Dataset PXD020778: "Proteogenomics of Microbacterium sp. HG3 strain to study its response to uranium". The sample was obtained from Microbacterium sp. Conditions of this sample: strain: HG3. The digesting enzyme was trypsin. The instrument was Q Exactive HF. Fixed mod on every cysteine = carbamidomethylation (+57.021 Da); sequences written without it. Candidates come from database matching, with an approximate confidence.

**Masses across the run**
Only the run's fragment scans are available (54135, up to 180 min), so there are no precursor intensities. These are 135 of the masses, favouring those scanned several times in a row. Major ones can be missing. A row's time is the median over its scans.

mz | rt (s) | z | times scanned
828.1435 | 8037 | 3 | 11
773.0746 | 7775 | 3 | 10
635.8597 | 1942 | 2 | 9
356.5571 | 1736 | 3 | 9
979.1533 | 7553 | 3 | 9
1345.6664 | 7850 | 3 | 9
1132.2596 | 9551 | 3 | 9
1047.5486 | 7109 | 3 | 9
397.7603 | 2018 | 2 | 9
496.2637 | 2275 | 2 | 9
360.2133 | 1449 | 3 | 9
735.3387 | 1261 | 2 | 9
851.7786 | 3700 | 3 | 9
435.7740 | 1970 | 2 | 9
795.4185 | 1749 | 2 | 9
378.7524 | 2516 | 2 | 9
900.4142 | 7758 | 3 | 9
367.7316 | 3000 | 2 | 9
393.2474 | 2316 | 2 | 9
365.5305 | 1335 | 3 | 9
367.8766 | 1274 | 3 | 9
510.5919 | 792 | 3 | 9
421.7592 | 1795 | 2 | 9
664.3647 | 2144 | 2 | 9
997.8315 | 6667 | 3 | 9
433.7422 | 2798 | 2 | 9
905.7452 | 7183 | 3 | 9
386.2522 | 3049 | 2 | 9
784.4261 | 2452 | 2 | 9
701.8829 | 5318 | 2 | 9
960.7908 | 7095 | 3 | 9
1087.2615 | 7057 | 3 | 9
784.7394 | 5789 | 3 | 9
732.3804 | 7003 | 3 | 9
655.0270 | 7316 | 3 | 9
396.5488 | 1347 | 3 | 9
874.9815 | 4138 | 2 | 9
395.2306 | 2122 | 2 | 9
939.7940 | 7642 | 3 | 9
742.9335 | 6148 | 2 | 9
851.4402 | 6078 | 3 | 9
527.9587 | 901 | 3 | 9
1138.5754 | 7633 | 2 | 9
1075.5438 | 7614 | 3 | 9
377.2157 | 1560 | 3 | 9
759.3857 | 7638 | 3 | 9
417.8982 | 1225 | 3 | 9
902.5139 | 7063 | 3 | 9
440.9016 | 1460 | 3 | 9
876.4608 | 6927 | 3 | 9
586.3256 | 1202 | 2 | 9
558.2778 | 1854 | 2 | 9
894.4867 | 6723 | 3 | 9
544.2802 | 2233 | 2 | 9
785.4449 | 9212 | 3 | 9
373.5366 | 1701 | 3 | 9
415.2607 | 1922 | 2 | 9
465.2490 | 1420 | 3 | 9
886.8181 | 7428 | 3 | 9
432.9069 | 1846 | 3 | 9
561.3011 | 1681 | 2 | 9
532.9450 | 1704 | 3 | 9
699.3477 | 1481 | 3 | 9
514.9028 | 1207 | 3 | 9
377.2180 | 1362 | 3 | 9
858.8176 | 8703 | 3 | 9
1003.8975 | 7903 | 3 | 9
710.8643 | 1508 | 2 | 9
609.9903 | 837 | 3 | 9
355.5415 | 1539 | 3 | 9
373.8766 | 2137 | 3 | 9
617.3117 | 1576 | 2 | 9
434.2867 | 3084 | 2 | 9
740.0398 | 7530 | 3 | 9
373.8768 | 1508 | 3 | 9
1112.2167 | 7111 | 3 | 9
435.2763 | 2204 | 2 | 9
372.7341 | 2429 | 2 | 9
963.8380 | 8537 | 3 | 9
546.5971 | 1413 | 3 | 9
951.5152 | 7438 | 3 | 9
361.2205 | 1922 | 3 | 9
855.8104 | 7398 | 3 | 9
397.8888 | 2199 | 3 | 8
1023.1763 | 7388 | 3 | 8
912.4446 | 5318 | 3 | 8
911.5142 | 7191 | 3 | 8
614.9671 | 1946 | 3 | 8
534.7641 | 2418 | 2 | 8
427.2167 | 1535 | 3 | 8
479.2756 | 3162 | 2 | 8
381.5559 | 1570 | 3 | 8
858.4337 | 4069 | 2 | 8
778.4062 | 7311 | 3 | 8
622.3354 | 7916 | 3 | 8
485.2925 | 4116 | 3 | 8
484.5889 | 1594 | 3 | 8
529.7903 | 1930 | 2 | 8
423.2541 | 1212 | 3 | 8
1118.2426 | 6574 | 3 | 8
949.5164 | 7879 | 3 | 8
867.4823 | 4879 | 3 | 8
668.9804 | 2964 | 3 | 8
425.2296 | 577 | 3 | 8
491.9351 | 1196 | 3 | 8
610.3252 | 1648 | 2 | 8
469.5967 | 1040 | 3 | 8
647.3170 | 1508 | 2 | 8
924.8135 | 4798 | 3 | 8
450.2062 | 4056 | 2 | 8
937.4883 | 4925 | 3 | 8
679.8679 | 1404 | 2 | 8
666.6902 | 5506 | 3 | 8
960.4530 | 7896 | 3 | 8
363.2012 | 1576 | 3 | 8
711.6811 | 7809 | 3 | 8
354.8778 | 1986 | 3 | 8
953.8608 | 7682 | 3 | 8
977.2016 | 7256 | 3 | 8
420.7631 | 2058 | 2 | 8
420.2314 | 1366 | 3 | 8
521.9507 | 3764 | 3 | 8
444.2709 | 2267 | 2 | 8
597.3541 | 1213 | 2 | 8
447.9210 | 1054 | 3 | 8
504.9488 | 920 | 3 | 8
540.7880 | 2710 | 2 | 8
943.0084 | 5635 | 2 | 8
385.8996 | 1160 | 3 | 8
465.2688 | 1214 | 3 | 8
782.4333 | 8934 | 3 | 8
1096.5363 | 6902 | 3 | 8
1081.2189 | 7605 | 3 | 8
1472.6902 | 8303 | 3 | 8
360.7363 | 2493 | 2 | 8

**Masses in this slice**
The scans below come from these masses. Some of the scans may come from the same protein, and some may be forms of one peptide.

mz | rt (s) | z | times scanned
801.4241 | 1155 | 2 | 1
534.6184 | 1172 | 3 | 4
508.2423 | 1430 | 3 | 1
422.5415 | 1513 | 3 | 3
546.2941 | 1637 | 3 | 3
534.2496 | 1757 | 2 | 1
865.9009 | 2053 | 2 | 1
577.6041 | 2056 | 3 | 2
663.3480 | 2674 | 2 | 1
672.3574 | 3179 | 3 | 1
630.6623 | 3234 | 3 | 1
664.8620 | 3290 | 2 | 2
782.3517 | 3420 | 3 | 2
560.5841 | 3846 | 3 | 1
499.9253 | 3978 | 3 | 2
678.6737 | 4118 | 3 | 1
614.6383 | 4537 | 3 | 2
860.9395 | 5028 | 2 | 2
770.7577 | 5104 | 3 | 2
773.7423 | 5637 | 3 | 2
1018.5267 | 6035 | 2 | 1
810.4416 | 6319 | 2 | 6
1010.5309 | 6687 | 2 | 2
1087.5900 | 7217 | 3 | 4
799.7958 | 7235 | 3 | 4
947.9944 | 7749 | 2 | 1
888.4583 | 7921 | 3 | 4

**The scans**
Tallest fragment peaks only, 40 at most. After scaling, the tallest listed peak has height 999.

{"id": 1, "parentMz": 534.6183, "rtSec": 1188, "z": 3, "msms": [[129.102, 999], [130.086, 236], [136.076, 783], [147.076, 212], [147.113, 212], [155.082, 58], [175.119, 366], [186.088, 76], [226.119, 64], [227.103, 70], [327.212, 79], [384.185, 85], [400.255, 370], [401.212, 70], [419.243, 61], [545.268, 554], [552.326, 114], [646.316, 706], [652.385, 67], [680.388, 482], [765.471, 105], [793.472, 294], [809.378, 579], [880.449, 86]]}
Match: IGRPQQLYTGSPER
Match probability: 0.99
Matched peaks:
Imm-Y	136.076
y1	175.119
internal-PQ	226.119
internal-PE	227.103
b3	327.212
y3-NH3	384.185
y3	401.212
y5	545.268
b5	552.326
y6	646.316
a6	652.385
b6	680.388
a7	765.471
b7	793.472
y7	809.378

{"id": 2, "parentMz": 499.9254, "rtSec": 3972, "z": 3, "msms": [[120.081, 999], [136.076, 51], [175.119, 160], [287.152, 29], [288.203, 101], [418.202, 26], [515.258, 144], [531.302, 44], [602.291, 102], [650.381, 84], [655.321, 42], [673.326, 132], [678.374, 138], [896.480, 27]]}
Match: FRLNFFASPQDR
Match probability: 0.99
Matched peaks:
Imm-F	120.081
y1	175.119
b2-NH3	287.152
y3	418.202
y4	515.258
b4	531.302
y5	602.291
a5	650.381
y6-H2O	655.321
y6	673.326
b5	678.374
b7	896.480

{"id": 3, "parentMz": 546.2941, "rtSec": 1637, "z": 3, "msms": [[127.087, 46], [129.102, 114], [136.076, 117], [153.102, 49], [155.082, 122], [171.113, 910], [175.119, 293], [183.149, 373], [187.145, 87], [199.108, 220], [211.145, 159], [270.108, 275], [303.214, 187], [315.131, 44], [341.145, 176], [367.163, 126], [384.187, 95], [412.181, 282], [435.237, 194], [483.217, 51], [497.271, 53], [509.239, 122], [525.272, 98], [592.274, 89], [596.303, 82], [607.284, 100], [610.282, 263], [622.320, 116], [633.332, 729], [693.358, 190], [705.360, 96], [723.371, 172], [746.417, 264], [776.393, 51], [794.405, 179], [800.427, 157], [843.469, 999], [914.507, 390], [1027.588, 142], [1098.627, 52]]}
Match: TPPGDAAIAPLSGGEKR
Match probability: 0.99
From: Energy-dependent translational throttle protein EttA (ettA, A0ACD4B1E5, Microbacterium maritypicum)
Matched peaks:
internal-PG-CO	127.087
internal-PG	155.082
a2	171.113
y1	175.119
internal-PL-CO	183.149
b2	199.108
internal-PL	211.145
internal-PGD	270.108
y2	303.214
internal-GDAA	315.131
internal-PGDA	341.145
internal-PPGD	367.163
internal-PGDAA	412.181
internal-PPGDAA	509.239
b7-H2O	592.274
b7	610.282
y6	633.332
b8-H2O	705.360
b8	723.371
y7	746.417
b9-H2O	776.393
b9	794.405
y8	843.469
y9	914.507
y10	1027.588
y11	1098.627

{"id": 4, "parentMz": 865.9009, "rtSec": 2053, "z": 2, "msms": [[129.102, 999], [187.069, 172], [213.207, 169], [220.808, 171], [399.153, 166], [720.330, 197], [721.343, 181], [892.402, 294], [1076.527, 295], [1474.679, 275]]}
Match: KEPGEDALGNPDFEGR
Match probability: 0.60
Matched peaks:
y6	720.330

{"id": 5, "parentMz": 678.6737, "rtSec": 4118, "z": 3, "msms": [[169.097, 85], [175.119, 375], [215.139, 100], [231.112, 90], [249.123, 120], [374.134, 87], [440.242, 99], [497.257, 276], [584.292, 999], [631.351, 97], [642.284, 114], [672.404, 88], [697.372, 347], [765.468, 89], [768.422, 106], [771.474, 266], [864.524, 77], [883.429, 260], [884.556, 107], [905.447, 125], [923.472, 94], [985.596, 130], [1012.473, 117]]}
Match: EFDLHPLAVEDALSGHQR
Match probability: 0.99
From: Magnesium and cobalt transport protein CorA (NMQ05_00795, A0ACD4B5Y4, Microbacterium maritypicum)
Matched peaks:
y1	175.119
a2	249.123
b3-H2O	374.134
y3	440.242
y4	497.257
y5	584.292
b5	642.284
y6	697.372
y7	768.422
y8	883.429
b8-H2O	905.447
b8	923.472
y9	1012.473

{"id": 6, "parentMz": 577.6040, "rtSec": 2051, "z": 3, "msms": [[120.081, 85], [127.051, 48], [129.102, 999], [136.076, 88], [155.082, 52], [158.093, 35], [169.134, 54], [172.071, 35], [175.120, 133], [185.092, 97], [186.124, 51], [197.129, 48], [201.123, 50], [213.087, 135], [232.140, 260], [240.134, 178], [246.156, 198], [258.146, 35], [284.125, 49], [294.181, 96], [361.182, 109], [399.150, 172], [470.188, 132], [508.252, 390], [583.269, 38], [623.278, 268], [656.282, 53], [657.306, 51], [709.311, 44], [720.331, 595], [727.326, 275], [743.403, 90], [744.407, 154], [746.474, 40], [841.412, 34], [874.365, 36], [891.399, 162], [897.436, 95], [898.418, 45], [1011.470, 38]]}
Match: KEPGEDALGNPDFEGR
Match probability: 0.99
Matched peaks:
Imm-F	120.081
internal-PG	155.082
y1-NH3	158.093
internal-GN	172.071
y1	175.120
internal-PD-CO	185.092
internal-PD	213.087
y2	232.140
b2-H2O	240.134
b2	258.146
internal-EPG	284.125
y3	361.182
internal-PGED	399.150
internal-PGEDA	470.188
y4	508.252
internal-PGEDAL	583.269
y5	623.278
b6	656.282
b7-H2O	709.311
y6	720.331
b7	727.326
y8-NH3	874.365
y8	891.399
b9	897.436
b10	1011.470

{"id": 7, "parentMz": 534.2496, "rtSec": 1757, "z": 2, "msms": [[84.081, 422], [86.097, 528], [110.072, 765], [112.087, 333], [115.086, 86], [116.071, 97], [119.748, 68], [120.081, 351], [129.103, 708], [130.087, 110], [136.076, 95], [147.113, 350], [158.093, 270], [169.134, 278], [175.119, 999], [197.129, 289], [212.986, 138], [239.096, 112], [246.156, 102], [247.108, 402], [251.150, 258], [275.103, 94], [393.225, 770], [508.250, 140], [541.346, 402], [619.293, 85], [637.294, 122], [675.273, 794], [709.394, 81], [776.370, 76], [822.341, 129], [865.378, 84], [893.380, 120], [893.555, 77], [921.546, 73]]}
Match: [-17.0265]-QYREDFAR
Match probability: 0.99
From: Coproporphyrin III ferrochelatase (cpfC, A0AAJ6AQV1, Microbacterium maritypicum)
Matched peaks:
Imm-R-NH3	112.087
Imm-F	120.081
Imm-Y	136.076
y1-NH3	158.093
y1	175.119
y2	246.156
a2	247.108
b2	275.103
y3	393.225
y4	508.250
y5	637.294
b5	675.273
y6-NH3	776.370
b6	822.341
b7	893.380

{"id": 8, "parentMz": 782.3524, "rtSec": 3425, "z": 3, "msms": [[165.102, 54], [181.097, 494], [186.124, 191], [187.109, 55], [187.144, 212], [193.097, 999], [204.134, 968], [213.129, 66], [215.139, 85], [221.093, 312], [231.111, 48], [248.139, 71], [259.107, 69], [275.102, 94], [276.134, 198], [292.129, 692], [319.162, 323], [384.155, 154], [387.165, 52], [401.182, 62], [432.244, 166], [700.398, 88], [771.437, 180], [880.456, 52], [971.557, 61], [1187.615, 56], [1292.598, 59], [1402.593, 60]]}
Match: GYYQFQTTM[+15.9949]DVDRYEIDGK
Match probability: 0.90
Matched peaks:
y2-H2O	186.124
y2-NH3	187.109
a2	193.097
y2	204.134
b2	221.093
internal-QF-CO	248.139
internal-QF	276.134
internal-YQ	292.129
y3	319.162
b3	384.155
y4	432.244
y7	880.456

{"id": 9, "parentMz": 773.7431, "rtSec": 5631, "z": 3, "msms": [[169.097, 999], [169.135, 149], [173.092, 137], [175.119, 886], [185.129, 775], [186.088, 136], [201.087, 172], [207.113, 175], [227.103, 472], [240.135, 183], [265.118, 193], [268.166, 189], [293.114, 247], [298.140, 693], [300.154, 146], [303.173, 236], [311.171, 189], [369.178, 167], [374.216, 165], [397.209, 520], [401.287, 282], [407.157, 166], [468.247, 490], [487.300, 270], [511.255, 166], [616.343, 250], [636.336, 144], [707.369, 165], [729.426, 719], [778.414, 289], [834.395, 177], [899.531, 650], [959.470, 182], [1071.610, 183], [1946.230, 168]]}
Match: not identified

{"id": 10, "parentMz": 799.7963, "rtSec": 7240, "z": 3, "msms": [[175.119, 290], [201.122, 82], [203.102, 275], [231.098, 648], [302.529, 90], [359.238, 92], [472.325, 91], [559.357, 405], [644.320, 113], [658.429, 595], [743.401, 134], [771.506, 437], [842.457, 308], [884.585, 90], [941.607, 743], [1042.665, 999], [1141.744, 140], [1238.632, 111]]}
Match: TEVDKAVVGQAGTVTGLLVSLLAR
Match probability: 0.99
From: MoxR family ATPase (F6W70_05950, A0AAD3X435, Microbacterium maritypicum)
Matched peaks:
y1	175.119
internal-TV	201.122
a2	203.102
b2	231.098
y3	359.238
y4	472.325
y5	559.357
b6	644.320
y6	658.429
b7	743.401
y7	771.506
b8	842.457
y8	884.585
y9	941.607
y10	1042.665
y11	1141.744
b13-H2O	1238.632

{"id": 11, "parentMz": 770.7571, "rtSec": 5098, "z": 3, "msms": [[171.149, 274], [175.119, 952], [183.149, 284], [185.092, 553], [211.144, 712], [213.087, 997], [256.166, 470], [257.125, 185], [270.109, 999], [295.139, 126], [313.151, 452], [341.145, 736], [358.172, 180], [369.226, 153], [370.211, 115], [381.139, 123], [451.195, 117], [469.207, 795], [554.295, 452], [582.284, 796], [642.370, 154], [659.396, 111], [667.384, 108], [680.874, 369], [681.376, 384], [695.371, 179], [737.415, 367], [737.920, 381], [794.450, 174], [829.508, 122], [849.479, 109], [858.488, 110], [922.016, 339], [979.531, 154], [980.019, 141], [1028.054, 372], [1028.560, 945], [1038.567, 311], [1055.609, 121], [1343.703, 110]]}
Match: AALPDGAQLLGFTPEAVGTAVRR
Match probability: 0.90
Matched peaks:
y1	175.119
b3	256.166
internal-GAQ	257.125
internal-PDG	270.109
internal-PDGA	341.145
internal-GAQL	370.211
internal-PDGAQ	469.207
y6-NH3	642.370
y6	659.396
y13++	680.874
y13++ isotope	681.376
y14++	737.415
y14++ isotope	737.920
y8	829.508
y16-NH3++	849.479
y18++	922.016
y19++	979.531
y20++	1028.054
y10-NH3	1038.567
y10	1055.609
y13-NH3	1343.703

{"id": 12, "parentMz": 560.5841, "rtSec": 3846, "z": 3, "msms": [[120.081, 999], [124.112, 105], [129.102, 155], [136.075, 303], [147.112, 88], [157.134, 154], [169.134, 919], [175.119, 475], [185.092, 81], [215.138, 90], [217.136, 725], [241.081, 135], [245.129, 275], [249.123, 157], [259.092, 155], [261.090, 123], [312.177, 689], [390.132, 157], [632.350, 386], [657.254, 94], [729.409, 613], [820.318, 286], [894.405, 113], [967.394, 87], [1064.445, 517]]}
Match: IMEELPFYDDDHR
Match probability: 0.99
From: AAA family ATPase (NMQ05_09970, A0ACD4B231, Microbacterium maritypicum)
Matched peaks:
Imm-F	120.081
Imm-Y	136.075
y1	175.119
a2	217.136
internal-EE-H2O	241.081
b2	245.129
internal-EE	259.092
internal-ME	261.090
y2	312.177
internal-MEE	390.132
y5	657.254
y6	820.318
y7	967.394
y8	1064.445

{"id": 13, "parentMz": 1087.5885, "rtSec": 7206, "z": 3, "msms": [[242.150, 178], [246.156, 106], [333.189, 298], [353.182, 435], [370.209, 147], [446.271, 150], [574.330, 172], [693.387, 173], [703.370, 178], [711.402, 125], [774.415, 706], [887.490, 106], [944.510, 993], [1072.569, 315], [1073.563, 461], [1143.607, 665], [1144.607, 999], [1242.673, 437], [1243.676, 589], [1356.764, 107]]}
Match: not identified

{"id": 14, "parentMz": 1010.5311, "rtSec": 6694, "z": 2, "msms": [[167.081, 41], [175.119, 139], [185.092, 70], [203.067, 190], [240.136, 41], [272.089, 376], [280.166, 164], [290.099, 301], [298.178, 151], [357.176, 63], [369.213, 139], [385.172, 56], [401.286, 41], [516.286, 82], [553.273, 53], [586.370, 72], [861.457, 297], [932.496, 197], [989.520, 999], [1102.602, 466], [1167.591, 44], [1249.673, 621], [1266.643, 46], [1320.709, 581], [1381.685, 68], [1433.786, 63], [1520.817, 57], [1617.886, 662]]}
Match: SDSLPSLAFLGAGSMGGAILR
Match probability: 0.99
Matched peaks:
internal-PS-H2O	167.081
y1	175.119
internal-PS	185.092
b2	203.067
b3-H2O	272.089
internal-SLP-H2O	280.166
b3	290.099
internal-SLP	298.178
internal-PSLA	369.213
b4-H2O	385.172
y3	401.286
internal-PSLAF	516.286
y6	586.370
y9	861.457
y10	932.496
y11	989.520
y12	1102.602
y13	1249.673
y14	1320.709
y15	1433.786
y16	1520.817
y17	1617.886

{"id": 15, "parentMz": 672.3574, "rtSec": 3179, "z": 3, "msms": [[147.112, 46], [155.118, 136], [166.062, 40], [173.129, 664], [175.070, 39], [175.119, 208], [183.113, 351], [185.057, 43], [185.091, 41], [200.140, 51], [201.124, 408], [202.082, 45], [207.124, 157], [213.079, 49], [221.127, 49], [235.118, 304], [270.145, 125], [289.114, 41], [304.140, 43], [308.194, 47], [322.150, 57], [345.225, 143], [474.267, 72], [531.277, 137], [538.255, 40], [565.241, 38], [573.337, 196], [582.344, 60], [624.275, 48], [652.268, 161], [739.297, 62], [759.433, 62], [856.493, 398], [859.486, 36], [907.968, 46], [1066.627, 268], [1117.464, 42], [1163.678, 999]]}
Match: LSSNESPHPPLPSVVEAVR
Match probability: 0.99
Matched peaks:
a2	173.129
internal-SS	175.070
y1	175.119
b2-H2O	183.113
internal-SP	185.091
b2	201.124
internal-SN	202.082
internal-PH-CO	207.124
internal-PH	235.118
b3-H2O	270.145
internal-SSN	289.114
internal-SPH-H2O	304.140
internal-SPH	322.150
y3	345.225
y4	474.267
y5	573.337
y11++	582.344
y7	759.433
y8	856.493
y17++	907.968
y10	1066.627
y11	1163.678

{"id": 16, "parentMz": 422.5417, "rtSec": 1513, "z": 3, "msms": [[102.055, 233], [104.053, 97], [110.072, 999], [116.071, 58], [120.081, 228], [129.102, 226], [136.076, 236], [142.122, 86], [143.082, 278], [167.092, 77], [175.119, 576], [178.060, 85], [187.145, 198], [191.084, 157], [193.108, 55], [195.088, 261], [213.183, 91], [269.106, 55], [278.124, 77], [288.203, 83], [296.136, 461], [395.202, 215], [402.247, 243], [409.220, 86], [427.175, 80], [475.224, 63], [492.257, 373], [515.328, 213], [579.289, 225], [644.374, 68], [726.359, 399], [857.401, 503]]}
Match: ITGHMFSPGYR
Match probability: 0.99
From: GntR family transcriptional regulator (F6W70_14580, A0AAD3X1N3, Microbacterium maritypicum)
Matched peaks:
Imm-M	104.053
Imm-H	110.072
Imm-F	120.081
Imm-Y	136.076
internal-GH-CO	167.092
y1	175.119
a2	187.145
internal-GH	195.088
internal-HM	269.106
internal-TGH-H2O	278.124
internal-TGH	296.136
y3	395.202
b4	409.220
internal-TGHM	427.175
y4	492.257
y5	579.289
y6	726.359
y7	857.401

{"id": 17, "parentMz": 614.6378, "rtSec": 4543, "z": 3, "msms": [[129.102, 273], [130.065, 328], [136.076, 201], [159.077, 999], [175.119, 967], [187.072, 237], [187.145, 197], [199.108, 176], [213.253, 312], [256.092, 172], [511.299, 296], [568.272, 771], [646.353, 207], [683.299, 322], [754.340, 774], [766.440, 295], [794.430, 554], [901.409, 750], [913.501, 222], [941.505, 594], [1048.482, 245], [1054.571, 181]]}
Match: GVRPTPWFFADYTER
Match probability: 0.99
Matched peaks:
a2	129.102
Imm-Y	136.076
internal-AD-CO	159.077
y1	175.119
internal-AD	187.072
internal-PT	199.108
b5	511.299
y4	568.272
y5	683.299
y6	754.340
a7	766.440
b7	794.430
y7	901.409
a8	913.501
b8	941.505
y8	1048.482

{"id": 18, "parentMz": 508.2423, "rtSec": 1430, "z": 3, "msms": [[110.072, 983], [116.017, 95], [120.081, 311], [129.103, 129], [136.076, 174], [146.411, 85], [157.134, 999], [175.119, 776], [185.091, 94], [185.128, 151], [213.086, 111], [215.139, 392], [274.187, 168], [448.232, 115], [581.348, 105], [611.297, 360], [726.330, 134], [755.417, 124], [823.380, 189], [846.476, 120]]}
Match: ALGDEEAYDREVR
Match probability: 0.70
From: S8/S53 family peptidase (PWF71_00620, A0AAJ6ANI8, Microbacterium maritypicum), if the peptide is right
Matched peaks:
Imm-Y	136.076
a2	157.134
y1	175.119
b2	185.128
y2	274.187
y12++	726.330

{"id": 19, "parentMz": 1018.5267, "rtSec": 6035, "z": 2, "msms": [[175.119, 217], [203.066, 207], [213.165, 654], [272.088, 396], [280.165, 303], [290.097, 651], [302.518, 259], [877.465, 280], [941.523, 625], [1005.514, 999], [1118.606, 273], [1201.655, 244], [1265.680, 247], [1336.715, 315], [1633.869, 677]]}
Against scan 14, the neutral mass is about 15.99 Da heavier. Shared peaks include scan 14's b2, b3 and y1. Moved by the same mass: that scan's y9 to 877.465, y11 to 1005.514, y12 to 1118.606, y13 to 1265.680, y14 to 1336.715.
Match: SDSLPSLAFLGAGSM[+15.9949]GGAILR
Match probability: 0.90
Matched peaks:
y1	175.119
b2	203.066
b3-H2O	272.088
b3	290.097
y9	877.465
y11-CH4SO	941.523
y11	1005.514
y12	1118.606
y13	1265.680
y14	1336.715
y17	1633.869

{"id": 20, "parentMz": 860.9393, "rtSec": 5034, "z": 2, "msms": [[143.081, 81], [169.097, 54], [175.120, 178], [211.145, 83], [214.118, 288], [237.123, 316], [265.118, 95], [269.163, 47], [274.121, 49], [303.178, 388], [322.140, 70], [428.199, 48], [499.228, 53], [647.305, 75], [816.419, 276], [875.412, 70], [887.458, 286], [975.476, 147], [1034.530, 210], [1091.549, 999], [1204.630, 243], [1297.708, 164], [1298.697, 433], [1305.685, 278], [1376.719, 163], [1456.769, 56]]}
Match: AAAMATLGFAGVEIDGAR
Match probability: 0.99
Matched peaks:
b2	143.081
y1	175.120
b3	214.118
internal-AAM	274.121
y3	303.178
b6-H2O	499.228
y8	816.419
y9	887.458
y10	1034.530
y11	1091.549
y12	1204.630
y13	1305.685
y14	1376.719

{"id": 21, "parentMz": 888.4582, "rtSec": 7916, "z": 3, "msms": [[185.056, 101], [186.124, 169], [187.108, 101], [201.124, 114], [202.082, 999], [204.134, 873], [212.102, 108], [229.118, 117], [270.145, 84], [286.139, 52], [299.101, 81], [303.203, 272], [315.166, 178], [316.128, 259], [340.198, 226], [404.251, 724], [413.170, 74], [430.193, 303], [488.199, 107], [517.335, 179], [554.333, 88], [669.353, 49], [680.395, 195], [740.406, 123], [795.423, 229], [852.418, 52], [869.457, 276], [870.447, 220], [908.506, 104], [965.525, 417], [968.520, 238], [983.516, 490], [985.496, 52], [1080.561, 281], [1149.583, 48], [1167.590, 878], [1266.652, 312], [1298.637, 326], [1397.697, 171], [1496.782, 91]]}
Match: SNIDPNKTLWEVVSDGLDYITVGK
Match probability: 0.99
From: Energy-dependent translational throttle protein EttA (ettA, A0ACD4B1E5, Microbacterium maritypicum)
Matched peaks:
b2-NH3	185.056
y2-H2O	186.124
y2-NH3	187.108
internal-TV	201.124
b2	202.082
y2	204.134
internal-PN	212.102
internal-ID	229.118
internal-DGL	286.139
y3	303.203
b3	315.166
internal-WE	316.128
internal-PNK	340.198
y4	404.251
b4-NH3	413.170
b4	430.193
y5	517.335
internal-PNKTL	554.333
y6	680.395
internal-PNKTLW	740.406
y7	795.423
b8-H2O	852.418
y8	908.506
y9	965.525
b9	983.516
y10	1080.561
y11-H2O	1149.583
y11	1167.590
y12	1266.652
b11	1298.637
b12	1397.697
b13	1496.782

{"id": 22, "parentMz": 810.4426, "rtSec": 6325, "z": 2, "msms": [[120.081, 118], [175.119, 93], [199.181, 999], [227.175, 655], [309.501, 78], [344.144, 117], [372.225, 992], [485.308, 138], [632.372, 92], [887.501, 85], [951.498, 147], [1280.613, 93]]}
Match: LILDDVTM[+15.9949]AFLPGAK
Match probability: 0.55
Runners-up: LILDDVTMSFLPGAK (confidence 0.35)
More than one peptide fits the precursor and some of the fragments.
From: Energy-dependent translational throttle protein EttA (ettA, A0ACD4B1E5, Microbacterium maritypicum), if the peptide is right
Matched peaks (top candidate):
Imm-F	120.081
a2	199.181
b2	227.175
internal-LDD	344.144
y4	372.225
y5	485.308
y6	632.372
y9-CH4SO	887.501
y9	951.498
y12	1280.613

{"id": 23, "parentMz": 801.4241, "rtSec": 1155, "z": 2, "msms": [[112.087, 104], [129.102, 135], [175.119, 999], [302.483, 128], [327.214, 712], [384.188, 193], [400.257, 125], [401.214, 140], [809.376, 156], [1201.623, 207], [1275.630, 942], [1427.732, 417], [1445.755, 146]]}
The same neutral mass as scan 1, in a different charge state. The peaks in common include scan 1's b3, y1, y3 and y7.
Match: IGRPQQLYTGSPER
Match probability: 0.90
Matched peaks:
Imm-R-NH3	112.087
y1	175.119
b3	327.214
y3-NH3	384.188
y3	401.214
y7	809.376
b11	1201.623
y11	1275.630
b13	1427.732

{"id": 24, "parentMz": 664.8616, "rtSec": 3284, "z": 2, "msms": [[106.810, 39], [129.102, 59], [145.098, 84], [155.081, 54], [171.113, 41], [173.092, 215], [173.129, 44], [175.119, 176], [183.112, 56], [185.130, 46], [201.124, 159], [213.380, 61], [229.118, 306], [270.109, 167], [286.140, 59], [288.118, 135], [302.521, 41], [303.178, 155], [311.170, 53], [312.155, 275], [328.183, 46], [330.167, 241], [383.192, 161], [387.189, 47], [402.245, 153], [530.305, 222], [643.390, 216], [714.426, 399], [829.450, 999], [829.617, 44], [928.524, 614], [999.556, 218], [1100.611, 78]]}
Match: LDTAVDALQVGAR
Match probability: 0.99
Matched peaks:
internal-TA-CO	145.098
internal-TA-H2O	155.081
internal-AV	171.113
internal-TA	173.092
y1	175.119
internal-AL	185.130
a2	201.124
b2	229.118
internal-DTA-H2O	270.109
internal-AVD	286.140
internal-DTA	288.118
y3	303.178
b3-H2O	312.155
b3	330.167
b4-H2O	383.192
internal-DTAV	387.189
y4	402.245
y5	530.305
y6	643.390
y7	714.426
y8	829.450
y9	928.524
y10	999.556
y11	1100.611

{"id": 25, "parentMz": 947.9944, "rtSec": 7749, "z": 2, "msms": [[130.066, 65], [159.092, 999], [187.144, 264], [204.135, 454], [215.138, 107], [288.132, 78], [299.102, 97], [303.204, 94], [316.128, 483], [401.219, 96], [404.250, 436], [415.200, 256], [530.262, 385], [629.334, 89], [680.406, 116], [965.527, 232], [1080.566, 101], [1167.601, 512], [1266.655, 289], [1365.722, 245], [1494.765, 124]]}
Compared with scan 21, the neutral mass is about 768.38 Da lighter. Recurring here: scan 21's y2, y3, y4, y6, y9, y10, y11 and y12. Moved by the same mass: that scan's b9 to 215.138 (b2 here), b11 to 530.262 (b4 here).
Match: TLWEVVSDGLDYITVGK
Match probability: 0.99
From: Energy-dependent translational throttle protein EttA (ettA, A0ACD4B1E5, Microbacterium maritypicum)
Matched peaks:
Imm-W	159.092
a2	187.144
y2	204.135
b2	215.138
y3	303.204
internal-WE	316.128
b3	401.219
y4	404.250
internal-WEV	415.200
b4	530.262
b5	629.334
y6	680.406
y9	965.527
y10	1080.566
y11	1167.601
y12	1266.655
y13	1365.722
y14	1494.765

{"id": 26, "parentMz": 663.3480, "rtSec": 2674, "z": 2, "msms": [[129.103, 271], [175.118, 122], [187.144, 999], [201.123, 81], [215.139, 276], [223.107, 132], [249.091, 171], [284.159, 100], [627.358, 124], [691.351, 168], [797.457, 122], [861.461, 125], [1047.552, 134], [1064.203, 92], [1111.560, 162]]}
Match: TLSYAVNM[+15.9949]AALR
Match probability: 0.85
Runners-up: TLSYAVNM[+15.9949]AAIR (confidence 0.05)
Mass alone cannot separate the I and L versions.
From: Aminodeoxychorismate lyase (NMQ05_13780, A0ACD4B3C1, Microbacterium maritypicum)
Matched peaks (top candidate):
y1	175.118
a2	187.144
internal-LS	201.123
b2	215.139
b3-H2O	284.159
y6-CH4SO	627.358
y6	691.351
y8-CH4SO	797.457
y8	861.461
y10-CH4SO	1047.552
y10	1111.560

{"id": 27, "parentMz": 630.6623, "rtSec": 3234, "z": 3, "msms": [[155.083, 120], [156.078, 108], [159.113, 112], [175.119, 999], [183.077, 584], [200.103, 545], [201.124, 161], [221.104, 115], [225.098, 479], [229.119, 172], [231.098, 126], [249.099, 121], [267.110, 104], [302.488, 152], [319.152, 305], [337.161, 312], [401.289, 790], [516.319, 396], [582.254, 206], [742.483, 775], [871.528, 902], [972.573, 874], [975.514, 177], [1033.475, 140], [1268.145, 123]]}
Match: AQHSVEEHTEILDLIR
Match probability: 0.99
From: GntR family transcriptional regulator (F6W70_14580, A0AAD3X1N3, Microbacterium maritypicum)
Matched peaks:
y1	175.119
b2-NH3	183.077
b2	200.103
internal-VE-CO	201.124
internal-HS	225.098
internal-VE	229.119
internal-TE	231.098
internal-EH-H2O	249.099
internal-EH	267.110
b3-H2O	319.152
b3	337.161
y3	401.289
y4	516.319
y6	742.483
y7	871.528
y8	972.573

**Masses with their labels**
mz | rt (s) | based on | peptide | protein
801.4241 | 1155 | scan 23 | IGRPQQLYTGSPER | -
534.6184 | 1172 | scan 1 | IGRPQQLYTGSPER | -
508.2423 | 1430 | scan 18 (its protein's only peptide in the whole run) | ALGDEEAYDREVR (uncertain) | S8/S53 family peptidase (A0AAJ6ANI8), if the peptide is right (rests on one peptide)
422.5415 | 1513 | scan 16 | ITGHMFSPGYR | GntR family transcriptional regulator (A0AAD3X1N3)
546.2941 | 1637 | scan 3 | TPPGDAAIAPLSGGEKR | ettA
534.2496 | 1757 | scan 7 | [-17.0265]-QYREDFAR | cpfC
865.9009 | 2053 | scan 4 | KEPGEDALGNPDFEGR (uncertain) | -
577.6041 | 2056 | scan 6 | KEPGEDALGNPDFEGR | -
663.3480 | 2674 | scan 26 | TLSYAVNM[+15.9949]AALR | Aminodeoxychorismate lyase (A0ACD4B3C1)
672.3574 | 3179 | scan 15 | LSSNESPHPPLPSVVEAVR | -
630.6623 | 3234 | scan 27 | AQHSVEEHTEILDLIR | GntR family transcriptional regulator (A0AAD3X1N3)
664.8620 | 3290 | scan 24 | LDTAVDALQVGAR | -
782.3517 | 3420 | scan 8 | GYYQFQTTM[+15.9949]DVDRYEIDGK | -
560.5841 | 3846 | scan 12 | IMEELPFYDDDHR | AAA family ATPase (A0ACD4B231)
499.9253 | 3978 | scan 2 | FRLNFFASPQDR | -
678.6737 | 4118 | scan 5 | EFDLHPLAVEDALSGHQR | Magnesium and cobalt transport protein CorA (A0ACD4B5Y4)
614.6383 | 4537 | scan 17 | GVRPTPWFFADYTER | -
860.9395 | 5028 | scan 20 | AAAMATLGFAGVEIDGAR | -
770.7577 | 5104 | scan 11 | AALPDGAQLLGFTPEAVGTAVRR | -
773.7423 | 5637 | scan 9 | unlabelled | -
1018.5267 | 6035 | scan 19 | SDSLPSLAFLGAGSM[+15.9949]GGAILR | -
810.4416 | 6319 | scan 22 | LILDDVTM[+15.9949]AFLPGAK (uncertain) | ettA, if the peptide is right
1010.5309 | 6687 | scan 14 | SDSLPSLAFLGAGSMGGAILR | -
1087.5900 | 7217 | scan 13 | unlabelled | -
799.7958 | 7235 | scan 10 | TEVDKAVVGQAGTVTGLLVSLLAR | MoxR family ATPase (A0AAD3X435)
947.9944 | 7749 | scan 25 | TLWEVVSDGLDYITVGK | ettA
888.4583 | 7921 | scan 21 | SNIDPNKTLWEVVSDGLDYITVGK | ettA

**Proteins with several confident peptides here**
- Scans 3, 21 and 25: 3 peptides of Energy-dependent translational throttle protein EttA (ettA, A0ACD4B1E5, Microbacterium maritypicum). These scans cover residues 151-167 and 395-418 of its 559 residues. Scan 22 may belong here too.
- Scans 16 and 27: 2 peptides of GntR family transcriptional regulator (F6W70_14580, A0AAD3X1N3, Microbacterium maritypicum). These scans cover residues 20-30 and 173-188 of its 227 residues.